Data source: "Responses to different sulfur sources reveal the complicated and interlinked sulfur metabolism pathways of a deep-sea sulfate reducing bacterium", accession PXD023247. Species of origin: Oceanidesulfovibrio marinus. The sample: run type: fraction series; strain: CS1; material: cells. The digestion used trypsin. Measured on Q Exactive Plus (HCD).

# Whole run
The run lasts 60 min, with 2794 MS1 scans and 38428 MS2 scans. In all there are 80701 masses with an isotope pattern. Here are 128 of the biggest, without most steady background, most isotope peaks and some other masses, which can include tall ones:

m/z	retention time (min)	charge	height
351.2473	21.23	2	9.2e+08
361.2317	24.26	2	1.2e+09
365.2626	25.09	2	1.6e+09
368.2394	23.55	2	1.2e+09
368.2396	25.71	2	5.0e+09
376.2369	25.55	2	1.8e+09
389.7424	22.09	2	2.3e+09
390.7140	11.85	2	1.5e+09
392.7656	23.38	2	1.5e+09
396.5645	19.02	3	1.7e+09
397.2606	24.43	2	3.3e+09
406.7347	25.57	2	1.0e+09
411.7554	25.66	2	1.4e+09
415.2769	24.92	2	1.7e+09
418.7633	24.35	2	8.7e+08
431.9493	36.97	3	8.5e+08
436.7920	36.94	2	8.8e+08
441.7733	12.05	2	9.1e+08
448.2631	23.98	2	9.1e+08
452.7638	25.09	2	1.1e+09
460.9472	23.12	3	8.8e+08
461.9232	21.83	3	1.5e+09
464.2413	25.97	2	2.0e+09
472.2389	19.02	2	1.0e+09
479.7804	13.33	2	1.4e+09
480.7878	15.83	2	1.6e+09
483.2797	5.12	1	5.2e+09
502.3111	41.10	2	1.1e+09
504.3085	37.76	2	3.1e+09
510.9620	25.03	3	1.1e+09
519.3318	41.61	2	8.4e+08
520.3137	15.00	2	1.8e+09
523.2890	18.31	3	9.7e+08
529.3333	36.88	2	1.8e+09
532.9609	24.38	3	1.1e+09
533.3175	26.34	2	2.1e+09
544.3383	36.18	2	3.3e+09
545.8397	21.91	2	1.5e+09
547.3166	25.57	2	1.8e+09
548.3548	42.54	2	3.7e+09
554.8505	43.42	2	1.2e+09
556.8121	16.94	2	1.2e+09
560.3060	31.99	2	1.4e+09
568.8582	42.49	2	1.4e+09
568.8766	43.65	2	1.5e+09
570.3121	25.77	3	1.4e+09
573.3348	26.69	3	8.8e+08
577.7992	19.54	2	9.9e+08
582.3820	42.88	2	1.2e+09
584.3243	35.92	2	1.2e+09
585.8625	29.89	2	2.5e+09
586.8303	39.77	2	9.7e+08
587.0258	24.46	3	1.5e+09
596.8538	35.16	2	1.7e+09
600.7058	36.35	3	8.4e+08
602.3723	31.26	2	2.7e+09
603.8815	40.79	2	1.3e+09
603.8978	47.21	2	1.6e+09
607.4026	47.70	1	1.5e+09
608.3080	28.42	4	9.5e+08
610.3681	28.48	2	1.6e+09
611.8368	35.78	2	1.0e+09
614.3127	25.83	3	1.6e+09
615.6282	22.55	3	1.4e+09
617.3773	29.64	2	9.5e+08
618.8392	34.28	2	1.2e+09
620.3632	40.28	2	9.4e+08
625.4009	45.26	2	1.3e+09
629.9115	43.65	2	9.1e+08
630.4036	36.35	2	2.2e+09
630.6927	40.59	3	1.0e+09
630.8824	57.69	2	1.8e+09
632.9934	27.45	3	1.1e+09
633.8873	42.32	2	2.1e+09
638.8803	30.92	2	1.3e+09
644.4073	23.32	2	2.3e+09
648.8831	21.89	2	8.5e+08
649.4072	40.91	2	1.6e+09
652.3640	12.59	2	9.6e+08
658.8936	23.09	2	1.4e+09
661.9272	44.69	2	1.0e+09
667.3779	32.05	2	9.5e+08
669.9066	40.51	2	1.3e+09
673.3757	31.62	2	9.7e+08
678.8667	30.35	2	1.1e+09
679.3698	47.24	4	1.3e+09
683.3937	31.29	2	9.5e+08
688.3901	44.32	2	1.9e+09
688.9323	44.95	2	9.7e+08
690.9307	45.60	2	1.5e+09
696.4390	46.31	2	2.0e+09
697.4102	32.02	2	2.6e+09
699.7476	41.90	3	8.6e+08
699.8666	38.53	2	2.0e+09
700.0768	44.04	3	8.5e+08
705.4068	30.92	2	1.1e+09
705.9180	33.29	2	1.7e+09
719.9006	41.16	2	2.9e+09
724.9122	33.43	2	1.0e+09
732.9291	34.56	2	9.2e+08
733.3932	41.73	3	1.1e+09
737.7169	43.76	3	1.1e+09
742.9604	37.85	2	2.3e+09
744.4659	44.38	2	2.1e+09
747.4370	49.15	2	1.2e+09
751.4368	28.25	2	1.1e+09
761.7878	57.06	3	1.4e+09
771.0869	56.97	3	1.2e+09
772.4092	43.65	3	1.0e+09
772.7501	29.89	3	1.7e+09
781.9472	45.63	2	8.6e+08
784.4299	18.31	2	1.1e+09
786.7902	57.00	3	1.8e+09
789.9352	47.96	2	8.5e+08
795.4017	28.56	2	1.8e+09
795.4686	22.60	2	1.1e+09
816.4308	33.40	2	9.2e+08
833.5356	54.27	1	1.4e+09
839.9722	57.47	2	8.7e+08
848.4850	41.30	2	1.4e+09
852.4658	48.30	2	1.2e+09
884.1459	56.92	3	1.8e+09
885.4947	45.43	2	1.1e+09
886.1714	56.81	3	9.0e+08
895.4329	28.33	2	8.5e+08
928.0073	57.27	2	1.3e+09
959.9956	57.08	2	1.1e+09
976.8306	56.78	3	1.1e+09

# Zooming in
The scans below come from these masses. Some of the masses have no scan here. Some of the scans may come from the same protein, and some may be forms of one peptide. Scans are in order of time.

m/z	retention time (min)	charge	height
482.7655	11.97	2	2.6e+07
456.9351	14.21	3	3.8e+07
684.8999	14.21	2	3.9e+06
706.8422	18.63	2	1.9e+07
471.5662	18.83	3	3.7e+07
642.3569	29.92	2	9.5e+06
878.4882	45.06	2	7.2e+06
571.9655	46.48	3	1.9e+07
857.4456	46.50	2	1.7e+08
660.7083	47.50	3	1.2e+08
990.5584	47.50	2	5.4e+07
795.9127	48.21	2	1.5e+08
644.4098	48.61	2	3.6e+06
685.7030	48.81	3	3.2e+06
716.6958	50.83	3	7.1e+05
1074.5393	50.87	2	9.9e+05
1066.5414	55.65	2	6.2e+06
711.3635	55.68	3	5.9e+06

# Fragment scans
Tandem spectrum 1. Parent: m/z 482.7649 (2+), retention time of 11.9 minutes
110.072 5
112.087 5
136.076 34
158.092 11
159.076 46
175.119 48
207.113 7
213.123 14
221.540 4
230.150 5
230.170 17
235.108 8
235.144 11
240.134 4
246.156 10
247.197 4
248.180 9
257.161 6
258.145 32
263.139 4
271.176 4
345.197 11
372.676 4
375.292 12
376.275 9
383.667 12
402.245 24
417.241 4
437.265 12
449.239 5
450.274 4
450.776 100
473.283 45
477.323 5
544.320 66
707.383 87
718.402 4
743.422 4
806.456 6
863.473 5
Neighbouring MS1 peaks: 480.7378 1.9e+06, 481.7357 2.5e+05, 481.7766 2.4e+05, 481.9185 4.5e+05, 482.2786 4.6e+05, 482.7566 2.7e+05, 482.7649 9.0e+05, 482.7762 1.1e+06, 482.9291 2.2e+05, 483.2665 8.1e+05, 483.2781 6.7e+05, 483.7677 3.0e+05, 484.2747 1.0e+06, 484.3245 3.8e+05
Best hit: TGVYAAGAVR
Probability correct: 99%
From: Hydrogenase iron-sulfur subunit (E8L03_09640, A0ABX6NEY9)
Peak annotations: y1+ +R (175.12) | y4+ +GAV (402.25) | y5+ +A (473.28) | y6+ +A (544.32) | y7+ +Y (707.38) | y8+ +V (806.46) | y9+ +G (863.47) | b2+ +TG (159.08) | b3+ +V (258.15) | y1-NH3+ (158.09) | y2-NH3+ (257.16) | b3-H2O+ (240.13) | a3+ (230.15) | int YA-CO (207.11) | int YA (235.11) | int VY-CO (235.14) | int VY (263.14) | imm R-NH3 (112.09) | imm Y (136.08)

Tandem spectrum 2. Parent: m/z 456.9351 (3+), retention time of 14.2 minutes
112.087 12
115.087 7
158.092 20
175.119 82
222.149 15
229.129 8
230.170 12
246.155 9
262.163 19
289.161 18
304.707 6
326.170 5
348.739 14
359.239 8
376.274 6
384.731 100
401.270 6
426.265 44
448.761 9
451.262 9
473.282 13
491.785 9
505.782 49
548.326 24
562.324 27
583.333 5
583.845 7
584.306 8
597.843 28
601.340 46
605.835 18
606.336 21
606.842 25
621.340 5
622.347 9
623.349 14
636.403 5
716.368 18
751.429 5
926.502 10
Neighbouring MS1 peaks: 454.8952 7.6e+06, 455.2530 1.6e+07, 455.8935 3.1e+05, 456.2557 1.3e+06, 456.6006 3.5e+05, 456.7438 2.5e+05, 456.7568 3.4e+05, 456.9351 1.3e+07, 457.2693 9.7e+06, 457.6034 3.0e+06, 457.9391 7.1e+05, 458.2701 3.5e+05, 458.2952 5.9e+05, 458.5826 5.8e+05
Best hit: (tmt)-GRPLDQNLAR
Probability correct: 99%
From: tRNA (guanine-N(1)-)-methyltransferase (trmD, A0ABX6NHV9)
Peak annotations: y1+ +R (175.12) | y2+ +A (246.16) | y3+ +L (359.24) | y4+ +N (473.28) | y5+ +Q (601.34) | y6+ +D (716.37) | y8+ +PL (926.50) | b2++ +(tmt)-GR (222.15) | b5++ +PLD (384.73) | b6++ +Q (448.76) | b7++ +N (505.78) | b8++ +L (562.32) | b9++ +A (597.84) | y1-NH3+ (158.09) | y2-NH3+ (229.13) | b2-NH3+ (426.27) | b3-NH3++ (262.16) | b4-NH3+ (636.40) | b5-NH3+ (751.43) | precursor-NH3+++ (451.26) | int PLD (326.17) | imm R-NH3 (112.09) | cleaved tag (230.17)

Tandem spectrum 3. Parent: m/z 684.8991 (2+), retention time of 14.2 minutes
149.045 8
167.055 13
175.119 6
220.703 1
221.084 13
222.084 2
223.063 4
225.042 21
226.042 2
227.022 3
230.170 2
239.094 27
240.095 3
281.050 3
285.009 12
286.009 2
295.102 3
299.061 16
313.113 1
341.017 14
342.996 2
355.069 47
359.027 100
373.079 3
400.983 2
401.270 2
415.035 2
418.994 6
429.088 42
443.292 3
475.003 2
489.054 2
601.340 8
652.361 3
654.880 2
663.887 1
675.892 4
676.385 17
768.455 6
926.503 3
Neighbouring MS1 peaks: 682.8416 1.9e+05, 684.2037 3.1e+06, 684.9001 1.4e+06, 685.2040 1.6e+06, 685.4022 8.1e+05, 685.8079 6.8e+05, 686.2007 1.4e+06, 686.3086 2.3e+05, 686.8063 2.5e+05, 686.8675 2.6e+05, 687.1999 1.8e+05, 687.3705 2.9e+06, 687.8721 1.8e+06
Same neutral mass as scan 2, at another charge and at about the same time. Shared peaks include that scan's y1+, y5+ and y8+.
Best hit: (tmt)-GRPLDQNLAR
Probability correct: 90%
From: tRNA (guanine-N(1)-)-methyltransferase (trmD, A0ABX6NHV9)
Peak annotations: y1+ +R (175.12) | y5+ (601.34) | y8+ +PLD (926.50) | b2+ +(tmt)-GR (443.29) | b5+ +PLD (768.46) | precursor-H2O++ (675.89) | precursor-NH3++ (676.39) | cleaved tag (230.17)

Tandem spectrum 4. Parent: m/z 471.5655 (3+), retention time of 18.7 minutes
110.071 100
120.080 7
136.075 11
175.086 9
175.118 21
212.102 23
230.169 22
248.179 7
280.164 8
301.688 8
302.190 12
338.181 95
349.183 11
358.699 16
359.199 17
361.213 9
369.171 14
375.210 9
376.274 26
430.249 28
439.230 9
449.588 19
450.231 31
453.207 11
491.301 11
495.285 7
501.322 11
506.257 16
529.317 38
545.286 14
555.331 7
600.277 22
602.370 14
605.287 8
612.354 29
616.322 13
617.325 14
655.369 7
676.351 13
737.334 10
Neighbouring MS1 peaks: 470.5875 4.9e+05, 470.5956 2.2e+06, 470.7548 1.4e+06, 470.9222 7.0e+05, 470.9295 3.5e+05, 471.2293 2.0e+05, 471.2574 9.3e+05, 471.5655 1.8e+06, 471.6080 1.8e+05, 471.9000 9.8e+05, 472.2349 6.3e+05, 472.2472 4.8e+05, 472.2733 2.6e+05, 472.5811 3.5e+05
Best hit: (tmt)-EAVM(ox)HFDYR
Probability correct: 99%
From: Hydrogenase iron-sulfur subunit (E8L03_09640, A0ABX6NEY9)
Peak annotations: y1+ +R (175.12) | y2+ +Y (338.18) | y3+ +D (453.21) | y4+ +F (600.28) | y5+ +H (737.33) | y5++ (369.17) | b2+ +(tmt)-EA (430.25) | b3+ +V (529.32) | b4+ +M(ox) (676.35) | b4-CH4SO+ (612.35) | a3+ (501.32) | precursor-CH4SO+++ (450.23) | imm H (110.07) | imm F (120.08) | imm Y (136.08) | cleaved tag (230.17)

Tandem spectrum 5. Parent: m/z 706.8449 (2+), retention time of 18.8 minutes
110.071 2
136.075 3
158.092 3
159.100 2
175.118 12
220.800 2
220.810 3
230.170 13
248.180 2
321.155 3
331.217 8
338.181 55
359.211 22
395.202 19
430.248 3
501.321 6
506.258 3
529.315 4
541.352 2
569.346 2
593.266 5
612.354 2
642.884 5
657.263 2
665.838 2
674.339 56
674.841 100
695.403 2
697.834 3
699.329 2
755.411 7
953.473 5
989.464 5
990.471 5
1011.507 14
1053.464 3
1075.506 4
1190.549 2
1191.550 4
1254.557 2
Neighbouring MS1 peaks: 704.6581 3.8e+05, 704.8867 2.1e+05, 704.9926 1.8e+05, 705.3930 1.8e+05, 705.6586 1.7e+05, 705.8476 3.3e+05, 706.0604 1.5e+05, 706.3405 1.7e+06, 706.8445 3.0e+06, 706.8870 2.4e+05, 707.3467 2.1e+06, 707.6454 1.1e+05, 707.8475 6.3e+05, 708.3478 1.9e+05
Same neutral mass as scan 4, in a different charge state and at about the same time. Recurring here: that scan's b2+, b3+, y1+ and y2+.
Best hit: (tmt)-EAVM(ox)HFDYR
Probability correct: 98%
From: Hydrogenase iron-sulfur subunit (E8L03_09640, A0ABX6NEY9)
Peak annotations: y1+ +R (175.12) | y2+ +Y (338.18) | b1+ +(tmt)-E (359.21) | b2+ +A (430.25) | b3+ +V (529.32) | b7+ (1075.51) | y1-NH3+ (158.09) | y2-NH3+ (321.16) | y8-CH4SO+ (990.47) | b4-CH4SO+ (612.35) | b7-CH4SO+ (1011.51) | a1+ (331.22) | a3+ (501.32) | precursor-CH4SO++ (674.84) | precursor-H2O++ (697.83) | imm H (110.07) | imm Y (136.08) | cleaved tag (230.17)

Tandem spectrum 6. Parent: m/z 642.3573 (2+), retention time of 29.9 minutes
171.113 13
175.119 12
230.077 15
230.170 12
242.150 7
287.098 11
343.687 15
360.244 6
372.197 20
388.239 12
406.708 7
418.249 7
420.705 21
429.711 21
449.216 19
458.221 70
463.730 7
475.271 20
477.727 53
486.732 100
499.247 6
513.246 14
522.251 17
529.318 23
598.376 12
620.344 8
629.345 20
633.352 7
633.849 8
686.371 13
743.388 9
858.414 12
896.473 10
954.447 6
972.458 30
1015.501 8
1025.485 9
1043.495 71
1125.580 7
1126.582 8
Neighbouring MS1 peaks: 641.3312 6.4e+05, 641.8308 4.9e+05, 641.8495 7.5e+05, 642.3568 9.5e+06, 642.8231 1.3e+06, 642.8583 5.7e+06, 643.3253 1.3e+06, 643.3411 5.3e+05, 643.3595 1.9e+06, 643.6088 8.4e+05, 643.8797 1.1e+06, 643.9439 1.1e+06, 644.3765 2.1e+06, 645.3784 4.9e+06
Best hit: (tmt)-GTPLPNWNR
Probability correct: 90%
From: Hydrogenase iron-sulfur subunit (E8L03_09640, A0ABX6NEY9)
Peak annotations: y1+ +R (175.12) | y7+ (896.47) | b2+ +(tmt)-GT (388.24) | b4+ +PL (598.38) | y3-NH3+ (458.22) | a2+ (360.24) | precursor-H2O++ (633.35) | precursor-NH3++ (633.85) | cleaved tag (230.17)

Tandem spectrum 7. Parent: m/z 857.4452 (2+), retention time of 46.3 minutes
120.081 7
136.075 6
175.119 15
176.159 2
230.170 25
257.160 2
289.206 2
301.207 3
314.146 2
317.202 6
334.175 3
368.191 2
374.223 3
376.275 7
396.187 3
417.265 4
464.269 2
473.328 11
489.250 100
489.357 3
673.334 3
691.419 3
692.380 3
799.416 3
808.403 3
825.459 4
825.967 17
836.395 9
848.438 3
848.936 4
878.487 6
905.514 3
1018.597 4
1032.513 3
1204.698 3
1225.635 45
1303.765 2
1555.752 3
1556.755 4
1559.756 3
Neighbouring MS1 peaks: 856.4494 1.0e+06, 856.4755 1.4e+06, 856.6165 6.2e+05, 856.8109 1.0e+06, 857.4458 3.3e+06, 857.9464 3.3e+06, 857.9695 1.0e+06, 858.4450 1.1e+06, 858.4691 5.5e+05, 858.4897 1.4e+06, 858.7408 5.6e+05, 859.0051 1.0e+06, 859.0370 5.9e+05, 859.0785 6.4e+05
Best hit: (tmt)-SGDPSYPVFNFVR
Probability correct: 99%
From: Hydrogenase iron-sulfur subunit (E8L03_09640, A0ABX6NEY9)
Peak annotations: y1+ +R (175.12) | y7+ (878.49) | y10+ +PSY (1225.64) | b1+ +(tmt)-S (317.20) | b2+ +G (374.22) | b3+ +D (489.25) | b5+ +PS (673.33) | b6+ +Y (836.40) | b8+ +PV (1032.51) | y2-NH3+ (257.16) | a1+ (289.21) | a6+ (808.40) | precursor-H2O++ (848.44) | precursor-NH3++ (848.94) | imm F (120.08) | imm Y (136.08) | cleaved tag (230.17)

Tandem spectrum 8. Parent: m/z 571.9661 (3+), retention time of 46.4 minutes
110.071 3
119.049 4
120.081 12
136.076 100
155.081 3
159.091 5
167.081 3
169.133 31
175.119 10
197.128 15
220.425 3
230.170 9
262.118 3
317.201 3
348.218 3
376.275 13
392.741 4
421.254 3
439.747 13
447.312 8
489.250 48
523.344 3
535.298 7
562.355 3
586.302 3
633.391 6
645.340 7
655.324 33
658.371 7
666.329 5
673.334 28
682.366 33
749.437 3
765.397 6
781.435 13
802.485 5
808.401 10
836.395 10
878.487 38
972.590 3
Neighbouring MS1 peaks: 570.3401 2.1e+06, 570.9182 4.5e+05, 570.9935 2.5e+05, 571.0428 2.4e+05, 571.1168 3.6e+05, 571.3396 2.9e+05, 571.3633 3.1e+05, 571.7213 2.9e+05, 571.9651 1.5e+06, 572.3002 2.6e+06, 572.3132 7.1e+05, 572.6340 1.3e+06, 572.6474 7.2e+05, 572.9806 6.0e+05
Same neutral mass as scan 7, in a different charge state and at about the same time. Shared peaks include scan 7's b1+, b3+, b5+, b6+, y1+ and y7+.
Best hit: (tmt)-SGDPSYPVFNFVR
Probability correct: 99%
From: Hydrogenase iron-sulfur subunit (E8L03_09640, A0ABX6NEY9)
Peak annotations: y1+ +R (175.12) | y3+ +FV (421.25) | y4+ +N (535.30) | y5+ +F (682.37) | y6+ +V (781.44) | y7+ +P (878.49) | y7++ (439.75) | b1+ +(tmt)-S (317.20) | b3+ +GD (489.25) | b4+ +P (586.30) | b5+ +S (673.33) | b6+ +Y (836.40) | b5-H2O+ (655.32) | a5+ (645.34) | a6+ (808.40) | int PV-CO (169.13) | int PV (197.13) | int FN (262.12) | imm F (120.08) | imm Y (136.08) | cleaved tag (230.17)

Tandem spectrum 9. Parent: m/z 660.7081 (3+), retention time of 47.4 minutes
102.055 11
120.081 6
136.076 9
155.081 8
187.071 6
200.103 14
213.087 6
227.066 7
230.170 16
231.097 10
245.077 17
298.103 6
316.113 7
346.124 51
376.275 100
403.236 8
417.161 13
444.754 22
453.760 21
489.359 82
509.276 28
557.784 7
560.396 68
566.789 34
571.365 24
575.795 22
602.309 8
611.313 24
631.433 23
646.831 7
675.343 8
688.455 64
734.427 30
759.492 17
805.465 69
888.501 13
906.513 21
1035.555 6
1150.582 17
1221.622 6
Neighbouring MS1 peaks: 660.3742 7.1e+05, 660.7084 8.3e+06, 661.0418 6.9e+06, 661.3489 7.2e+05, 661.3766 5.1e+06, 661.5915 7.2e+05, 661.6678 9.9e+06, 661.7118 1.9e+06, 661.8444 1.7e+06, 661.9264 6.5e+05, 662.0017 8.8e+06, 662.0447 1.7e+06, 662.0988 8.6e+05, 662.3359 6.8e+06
Best hit: (tmt)-LLDYATEDAAGAALK(tmt)
Probability correct: 99%
From: Hydrogenase iron-sulfur subunit (E8L03_09640, A0ABX6NEY9)
Peak annotations: y1+ +K(tmt) (376.28) | y2+ +L (489.36) | y3+ +A (560.40) | y4+ +A (631.43) | y5+ +G (688.46) | y6+ +A (759.49) | b3+ +(tmt)-LLD (571.37) | b4+ +Y (734.43) | b5+ +A (805.47) | b6+ +T (906.51) | b7+ +E (1035.56) | b8+ +D (1150.58) | b9+ +A (1221.62) | b6-H2O+ (888.50) | int DA (187.07) | int AAG (200.10) | int TE-H2O (213.09) | int ED-H2O (227.07) | int TE (231.10) | int ED (245.08) | int EDA-H2O (298.10) | int EDA (316.11) | int TED (346.12) | int ATED (417.16) | imm E (102.06) | imm Y (136.08) | cleaved tag (230.17)

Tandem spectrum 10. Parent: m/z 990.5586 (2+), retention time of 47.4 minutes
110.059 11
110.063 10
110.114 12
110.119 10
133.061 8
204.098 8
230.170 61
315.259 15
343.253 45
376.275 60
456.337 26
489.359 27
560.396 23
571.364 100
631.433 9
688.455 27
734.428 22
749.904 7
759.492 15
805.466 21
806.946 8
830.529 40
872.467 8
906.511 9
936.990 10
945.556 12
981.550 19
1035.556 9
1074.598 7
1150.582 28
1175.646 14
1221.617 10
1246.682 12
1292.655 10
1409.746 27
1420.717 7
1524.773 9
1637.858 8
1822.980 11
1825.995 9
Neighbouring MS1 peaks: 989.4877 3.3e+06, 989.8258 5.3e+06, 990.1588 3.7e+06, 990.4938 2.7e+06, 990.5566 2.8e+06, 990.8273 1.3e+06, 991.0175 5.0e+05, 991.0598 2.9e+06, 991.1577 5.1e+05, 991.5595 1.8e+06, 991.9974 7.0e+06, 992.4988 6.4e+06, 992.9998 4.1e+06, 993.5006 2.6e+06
The same neutral mass as scan 9, at another charge and at about the same time. Recurring here: that scan's b8+, b9+, y1+, y2+, y3+, y4+, y5+ and y6+.
Best hit: (tmt)-LLDYATEDAAGAALK(tmt)
Probability correct: 99%
From: Hydrogenase iron-sulfur subunit (E8L03_09640, A0ABX6NEY9)
Peak annotations: y1+ +K(tmt) (376.28) | y2+ +L (489.36) | y3+ +A (560.40) | y4+ +A (631.43) | y5+ +G (688.46) | y6+ +A (759.49) | y7+ +A (830.53) | y8+ +D (945.56) | y9+ +E (1074.60) | y10+ +T (1175.65) | y11+ +A (1246.68) | y12+ +Y (1409.75) | y13+ +D (1524.77) | y14+ +L (1637.86) | b1+ +(tmt)-L (343.25) | b2+ +L (456.34) | b3+ +D (571.36) | b4+ +Y (734.43) | b5+ +A (805.47) | b6+ +T (906.51) | b7+ +E (1035.56) | b8+ +D (1150.58) | b9+ +A (1221.62) | b10+ +A (1292.66) | b12+ +GA (1420.72) | a1+ (315.26) | precursor-H2O++ (981.55) | cleaved tag (230.17)

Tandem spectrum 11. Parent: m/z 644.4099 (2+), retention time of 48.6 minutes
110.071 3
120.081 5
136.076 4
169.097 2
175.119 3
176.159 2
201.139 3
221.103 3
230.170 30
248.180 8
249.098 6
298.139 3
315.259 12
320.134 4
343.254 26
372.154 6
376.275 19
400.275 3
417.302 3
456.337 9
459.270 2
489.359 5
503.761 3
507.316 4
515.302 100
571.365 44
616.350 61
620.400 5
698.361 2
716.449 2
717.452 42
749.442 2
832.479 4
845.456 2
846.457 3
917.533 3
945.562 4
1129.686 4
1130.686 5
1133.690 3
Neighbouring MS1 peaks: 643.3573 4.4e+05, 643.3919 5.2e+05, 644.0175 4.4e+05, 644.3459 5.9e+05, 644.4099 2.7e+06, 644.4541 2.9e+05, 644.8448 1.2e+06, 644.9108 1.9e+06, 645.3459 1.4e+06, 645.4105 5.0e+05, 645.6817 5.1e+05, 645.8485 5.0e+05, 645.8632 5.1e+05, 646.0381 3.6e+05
Best hit: (tmt)-LLDPMLK(tmt)
Probability correct: 99%
From: tRNA (guanine-N(1)-)-methyltransferase (trmD, A0ABX6NHV9)
Peak annotations: y1+ +K(tmt) (376.28) | y2+ +L (489.36) | y3+ +M (620.40) | y4+ +P (717.45) | y5+ +D (832.48) | y6+ +L (945.56) | b1+ +(tmt)-L (343.25) | b2+ +L (456.34) | b3+ +D (571.37) | a1+ (315.26) | cleaved tag (230.17)

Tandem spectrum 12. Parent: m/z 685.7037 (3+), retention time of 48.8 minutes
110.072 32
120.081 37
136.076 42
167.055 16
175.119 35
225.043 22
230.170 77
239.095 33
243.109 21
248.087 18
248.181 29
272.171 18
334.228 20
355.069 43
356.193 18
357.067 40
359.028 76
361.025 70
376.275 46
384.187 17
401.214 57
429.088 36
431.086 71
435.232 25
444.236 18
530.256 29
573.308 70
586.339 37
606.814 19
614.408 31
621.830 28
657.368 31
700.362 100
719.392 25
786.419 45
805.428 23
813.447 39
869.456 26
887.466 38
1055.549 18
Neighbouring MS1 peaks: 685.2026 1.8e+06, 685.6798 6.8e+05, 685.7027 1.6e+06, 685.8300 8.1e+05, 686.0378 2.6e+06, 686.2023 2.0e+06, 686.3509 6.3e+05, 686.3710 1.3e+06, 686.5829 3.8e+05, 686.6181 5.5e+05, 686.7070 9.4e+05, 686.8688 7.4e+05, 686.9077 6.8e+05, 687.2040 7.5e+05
Best hit: (tmt)-ENIAETLNQLGIEPER
Probability correct: 99%
From: Hydrogenase iron-sulfur subunit (E8L03_09640, A0ABX6NEY9)
Peak annotations: y1+ +R (175.12) | y3+ +PE (401.21) | y4+ +E (530.26) | y6+ +GI (700.36) | y7+ +L (813.45) | y9+ +NQ (1055.55) | b3+ +(tmt)-ENI (586.34) | b5+ +AE (786.42) | b6+ +T (887.47) | y3-NH3+ (384.19) | b6-H2O+ (869.46) | int LNQ (356.19) | cleaved tag (230.17)

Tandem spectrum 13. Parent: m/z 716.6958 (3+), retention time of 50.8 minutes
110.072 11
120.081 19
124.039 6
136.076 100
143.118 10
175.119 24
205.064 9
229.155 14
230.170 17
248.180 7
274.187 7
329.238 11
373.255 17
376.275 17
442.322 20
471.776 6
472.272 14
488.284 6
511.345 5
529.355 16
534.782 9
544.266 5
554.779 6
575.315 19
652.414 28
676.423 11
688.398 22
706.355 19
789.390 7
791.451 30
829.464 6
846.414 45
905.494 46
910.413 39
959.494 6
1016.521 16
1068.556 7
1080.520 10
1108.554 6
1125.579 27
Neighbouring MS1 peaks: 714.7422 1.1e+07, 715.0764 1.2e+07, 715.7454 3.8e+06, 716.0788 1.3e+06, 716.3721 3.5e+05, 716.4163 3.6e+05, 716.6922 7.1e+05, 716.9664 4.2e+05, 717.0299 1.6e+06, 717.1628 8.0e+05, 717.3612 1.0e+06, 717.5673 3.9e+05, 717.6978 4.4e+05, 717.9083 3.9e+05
Best hit: (tmt)-VISFDNYGIGM(ox)MSDVVR
Probability correct: 95%
From: Hydrogenase iron-sulfur subunit (E8L03_09640, A0ABX6NEY9)
Peak annotations: y1+ +R (175.12) | y2+ +V (274.19) | y3+ +V (373.26) | y4+ +D (488.28) | y5+ +S (575.32) | y6+ +M (706.36) | y8+ +GM(ox) (910.41) | y10+ +GI (1080.52) | b1+ +(tmt)-V (329.24) | b2+ +I (442.32) | b3+ +S (529.36) | b4+ +F (676.42) | b5+ +D (791.45) | b6+ +N (905.49) | b7+ +Y (1068.56) | b8+ +G (1125.58) | y7-CH4SO+ (789.39) | y8-CH4SO+ (846.41) | y9-CH4SO+ (959.49) | y10-CH4SO+ (1016.52) | b3-H2O+ (511.35) | b8-NH3+ (1108.55) | int GM(ox) (205.06) | imm F (120.08) | imm Y (136.08) | cleaved tag (230.17)

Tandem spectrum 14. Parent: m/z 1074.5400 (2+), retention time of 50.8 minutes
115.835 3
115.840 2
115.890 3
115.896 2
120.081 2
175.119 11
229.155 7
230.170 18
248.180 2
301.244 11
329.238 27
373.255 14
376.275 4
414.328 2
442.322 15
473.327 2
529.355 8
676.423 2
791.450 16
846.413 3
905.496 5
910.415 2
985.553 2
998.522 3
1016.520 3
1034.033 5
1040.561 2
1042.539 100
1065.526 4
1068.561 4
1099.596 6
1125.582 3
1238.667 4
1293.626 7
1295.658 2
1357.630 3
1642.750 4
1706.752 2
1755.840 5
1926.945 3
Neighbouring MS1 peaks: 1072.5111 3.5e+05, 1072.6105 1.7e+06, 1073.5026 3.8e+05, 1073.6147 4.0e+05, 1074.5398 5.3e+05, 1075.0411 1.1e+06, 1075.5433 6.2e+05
Same neutral mass as scan 13, in a different charge state and at about the same time. A modification may sit on another residue here, which would move the fragments between the two sites. The peaks in common include that scan's b4+, b5+, b6+, b7+, b8+, y1+, y3+ and y8+.
Best hit: (tmt)-VISFDNYGIGMM(ox)SDVVR
Probability correct: 50%
Other candidates: (tmt)-VISFDNYGIGM(ox)MSDVVR (45%)
From: Hydrogenase iron-sulfur subunit (E8L03_09640, A0ABX6NEY9)
Peak annotations under the best match: y1+ +R (175.12) | y3+ +VV (373.26) | y8+ (910.42) | y12+ (1357.63) | y15+ +SFD (1706.75) | b1+ +(tmt)-V (329.24) | b2+ +I (442.32) | b3+ +S (529.36) | b4+ +F (676.42) | b5+ +D (791.45) | b6+ +N (905.50) | b7+ +Y (1068.56) | b8+ +G (1125.58) | b9+ +I (1238.67) | y8-CH4SO+ (846.41) | y10-CH4SO+ (1016.52) | y12-CH4SO+ (1293.63) | y15-CH4SO+ (1642.75) | y16-CH4SO+ (1755.84) | a1+ (301.24) | a2+ (414.33) | a7+ (1040.56) | precursor-CH4SO++ (1042.54) | precursor-H2O++ (1065.53) | imm F (120.08) | cleaved tag (230.17)

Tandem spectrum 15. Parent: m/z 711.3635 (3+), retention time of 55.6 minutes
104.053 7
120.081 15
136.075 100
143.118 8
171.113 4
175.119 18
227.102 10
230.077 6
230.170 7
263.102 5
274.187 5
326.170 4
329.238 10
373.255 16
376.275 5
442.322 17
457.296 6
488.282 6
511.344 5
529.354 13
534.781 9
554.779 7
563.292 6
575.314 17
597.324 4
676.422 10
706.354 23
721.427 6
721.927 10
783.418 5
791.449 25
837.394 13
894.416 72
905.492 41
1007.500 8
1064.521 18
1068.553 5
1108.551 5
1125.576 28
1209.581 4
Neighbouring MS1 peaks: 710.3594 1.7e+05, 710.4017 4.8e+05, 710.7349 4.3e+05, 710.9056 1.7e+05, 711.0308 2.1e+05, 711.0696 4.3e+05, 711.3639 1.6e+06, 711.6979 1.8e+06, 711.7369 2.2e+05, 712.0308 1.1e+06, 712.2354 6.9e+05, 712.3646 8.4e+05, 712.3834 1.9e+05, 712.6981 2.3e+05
Compared with scan 13, this peptide measures about 16.00 Da lighter. Shared peaks include scan 13's b7+, b8+, y1+, y2+, y3+, y4+, y5+ and y6+. Moved by the same mass: scan 13's y8+ to 894.42, y10+ to 1064.52.
Best hit: (tmt)-VISFDNYGIGMMSDVVR
Probability correct: 99%
From: Hydrogenase iron-sulfur subunit (E8L03_09640, A0ABX6NEY9)
Peak annotations: y1+ +R (175.12) | y2+ +V (274.19) | y3+ +V (373.26) | y4+ +D (488.28) | y5+ +S (575.31) | y6+ +M (706.35) | y7+ +M (837.39) | y8+ +G (894.42) | y9+ +I (1007.50) | y10+ +G (1064.52) | b1+ +(tmt)-V (329.24) | b2+ +I (442.32) | b3+ +S (529.35) | b4+ +F (676.42) | b5+ +D (791.45) | b6+ +N (905.49) | b7+ +Y (1068.55) | b8+ +G (1125.58) | y11-H2O+ (1209.58) | b3-H2O+ (511.34) | b8-NH3+ (1108.55) | int GI-CO (143.12) | int GI (171.11) | int DN (230.08) | int FD (263.10) | imm M (104.05) | imm F (120.08) | imm Y (136.08) | cleaved tag (230.17)

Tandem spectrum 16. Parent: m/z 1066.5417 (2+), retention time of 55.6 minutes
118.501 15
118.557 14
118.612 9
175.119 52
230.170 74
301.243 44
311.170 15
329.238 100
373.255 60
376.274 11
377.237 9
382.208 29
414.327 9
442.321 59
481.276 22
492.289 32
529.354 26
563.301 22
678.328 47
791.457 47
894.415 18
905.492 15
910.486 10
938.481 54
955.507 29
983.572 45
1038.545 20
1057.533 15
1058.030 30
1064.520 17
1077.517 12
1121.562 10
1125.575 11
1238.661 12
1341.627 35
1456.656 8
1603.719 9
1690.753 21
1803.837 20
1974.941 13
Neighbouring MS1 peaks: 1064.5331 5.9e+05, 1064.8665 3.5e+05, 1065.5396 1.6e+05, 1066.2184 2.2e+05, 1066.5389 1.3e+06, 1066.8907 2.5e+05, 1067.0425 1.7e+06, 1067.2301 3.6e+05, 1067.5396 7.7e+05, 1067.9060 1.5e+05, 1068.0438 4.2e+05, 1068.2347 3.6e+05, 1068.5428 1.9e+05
The same neutral mass as scan 15, in a different charge state and at about the same time. Recurring here: scan 15's b2+, b3+, b6+, b8+, y1+, y3+, y8+ and y10+.
Best hit: (tmt)-VISFDNYGIGMMSDVVR
Probability correct: 99%
From: Hydrogenase iron-sulfur subunit (E8L03_09640, A0ABX6NEY9)
Peak annotations: y1+ +R (175.12) | y3+ +VV (373.26) | y8+ (894.42) | y10+ +GI (1064.52) | y12+ +NY (1341.63) | y13+ +D (1456.66) | y14+ +F (1603.72) | y15+ +S (1690.75) | y16+ +I (1803.84) | b1+ +(tmt)-V (329.24) | b2+ +I (442.32) | b3+ +S (529.35) | b6+ +FDN (905.49) | b8+ +YG (1125.58) | b9+ +I (1238.66) | a1+ (301.24) | a2+ (414.33) | precursor-H2O++ (1057.53) | precursor-NH3++ (1058.03) | cleaved tag (230.17)

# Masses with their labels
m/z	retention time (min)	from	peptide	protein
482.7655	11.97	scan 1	TGVYAAGAVR	Hydrogenase iron-sulfur subunit (A0ABX6NEY9)
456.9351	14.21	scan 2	(tmt)-GRPLDQNLAR	trmD
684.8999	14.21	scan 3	(tmt)-GRPLDQNLAR	trmD
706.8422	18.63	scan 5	(tmt)-EAVM(ox)HFDYR	Hydrogenase iron-sulfur subunit (A0ABX6NEY9)
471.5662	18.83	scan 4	(tmt)-EAVM(ox)HFDYR	Hydrogenase iron-sulfur subunit (A0ABX6NEY9)
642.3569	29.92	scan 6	(tmt)-GTPLPNWNR	Hydrogenase iron-sulfur subunit (A0ABX6NEY9)
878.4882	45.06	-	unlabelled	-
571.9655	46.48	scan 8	(tmt)-SGDPSYPVFNFVR	Hydrogenase iron-sulfur subunit (A0ABX6NEY9)
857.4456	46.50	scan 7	(tmt)-SGDPSYPVFNFVR	Hydrogenase iron-sulfur subunit (A0ABX6NEY9)
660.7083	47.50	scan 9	(tmt)-LLDYATEDAAGAALK(tmt)	Hydrogenase iron-sulfur subunit (A0ABX6NEY9)
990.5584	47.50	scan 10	(tmt)-LLDYATEDAAGAALK(tmt)	Hydrogenase iron-sulfur subunit (A0ABX6NEY9)
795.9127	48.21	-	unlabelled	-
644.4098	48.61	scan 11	(tmt)-LLDPMLK(tmt)	trmD
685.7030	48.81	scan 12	(tmt)-ENIAETLNQLGIEPER	Hydrogenase iron-sulfur subunit (A0ABX6NEY9)
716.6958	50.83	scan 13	(tmt)-VISFDNYGIGM(ox)MSDVVR	Hydrogenase iron-sulfur subunit (A0ABX6NEY9)
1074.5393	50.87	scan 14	(tmt)-VISFDNYGIGMM(ox)SDVVR (site uncertain)	Hydrogenase iron-sulfur subunit (A0ABX6NEY9)
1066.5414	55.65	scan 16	(tmt)-VISFDNYGIGMMSDVVR	Hydrogenase iron-sulfur subunit (A0ABX6NEY9)
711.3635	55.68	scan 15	(tmt)-VISFDNYGIGMMSDVVR	Hydrogenase iron-sulfur subunit (A0ABX6NEY9)

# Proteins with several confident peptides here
- Scans 1, 4, 5, 6, 7, 8, 9, 10, 12, 13, 14, 15 and 16: 7 peptides of Hydrogenase iron-sulfur subunit (E8L03_09640, A0ABX6NEY9). These scans cover residues 464-472, 501-510, 514-528, 546-558, 580-588, 603-619 and 715-730 of its 766 residues.
- Scans 2, 3 and 11: 2 peptides of tRNA (guanine-N(1)-)-methyltransferase (trmD, A0ABX6NHV9). These scans cover residues 63-69 and 90-99 of its 452 residues.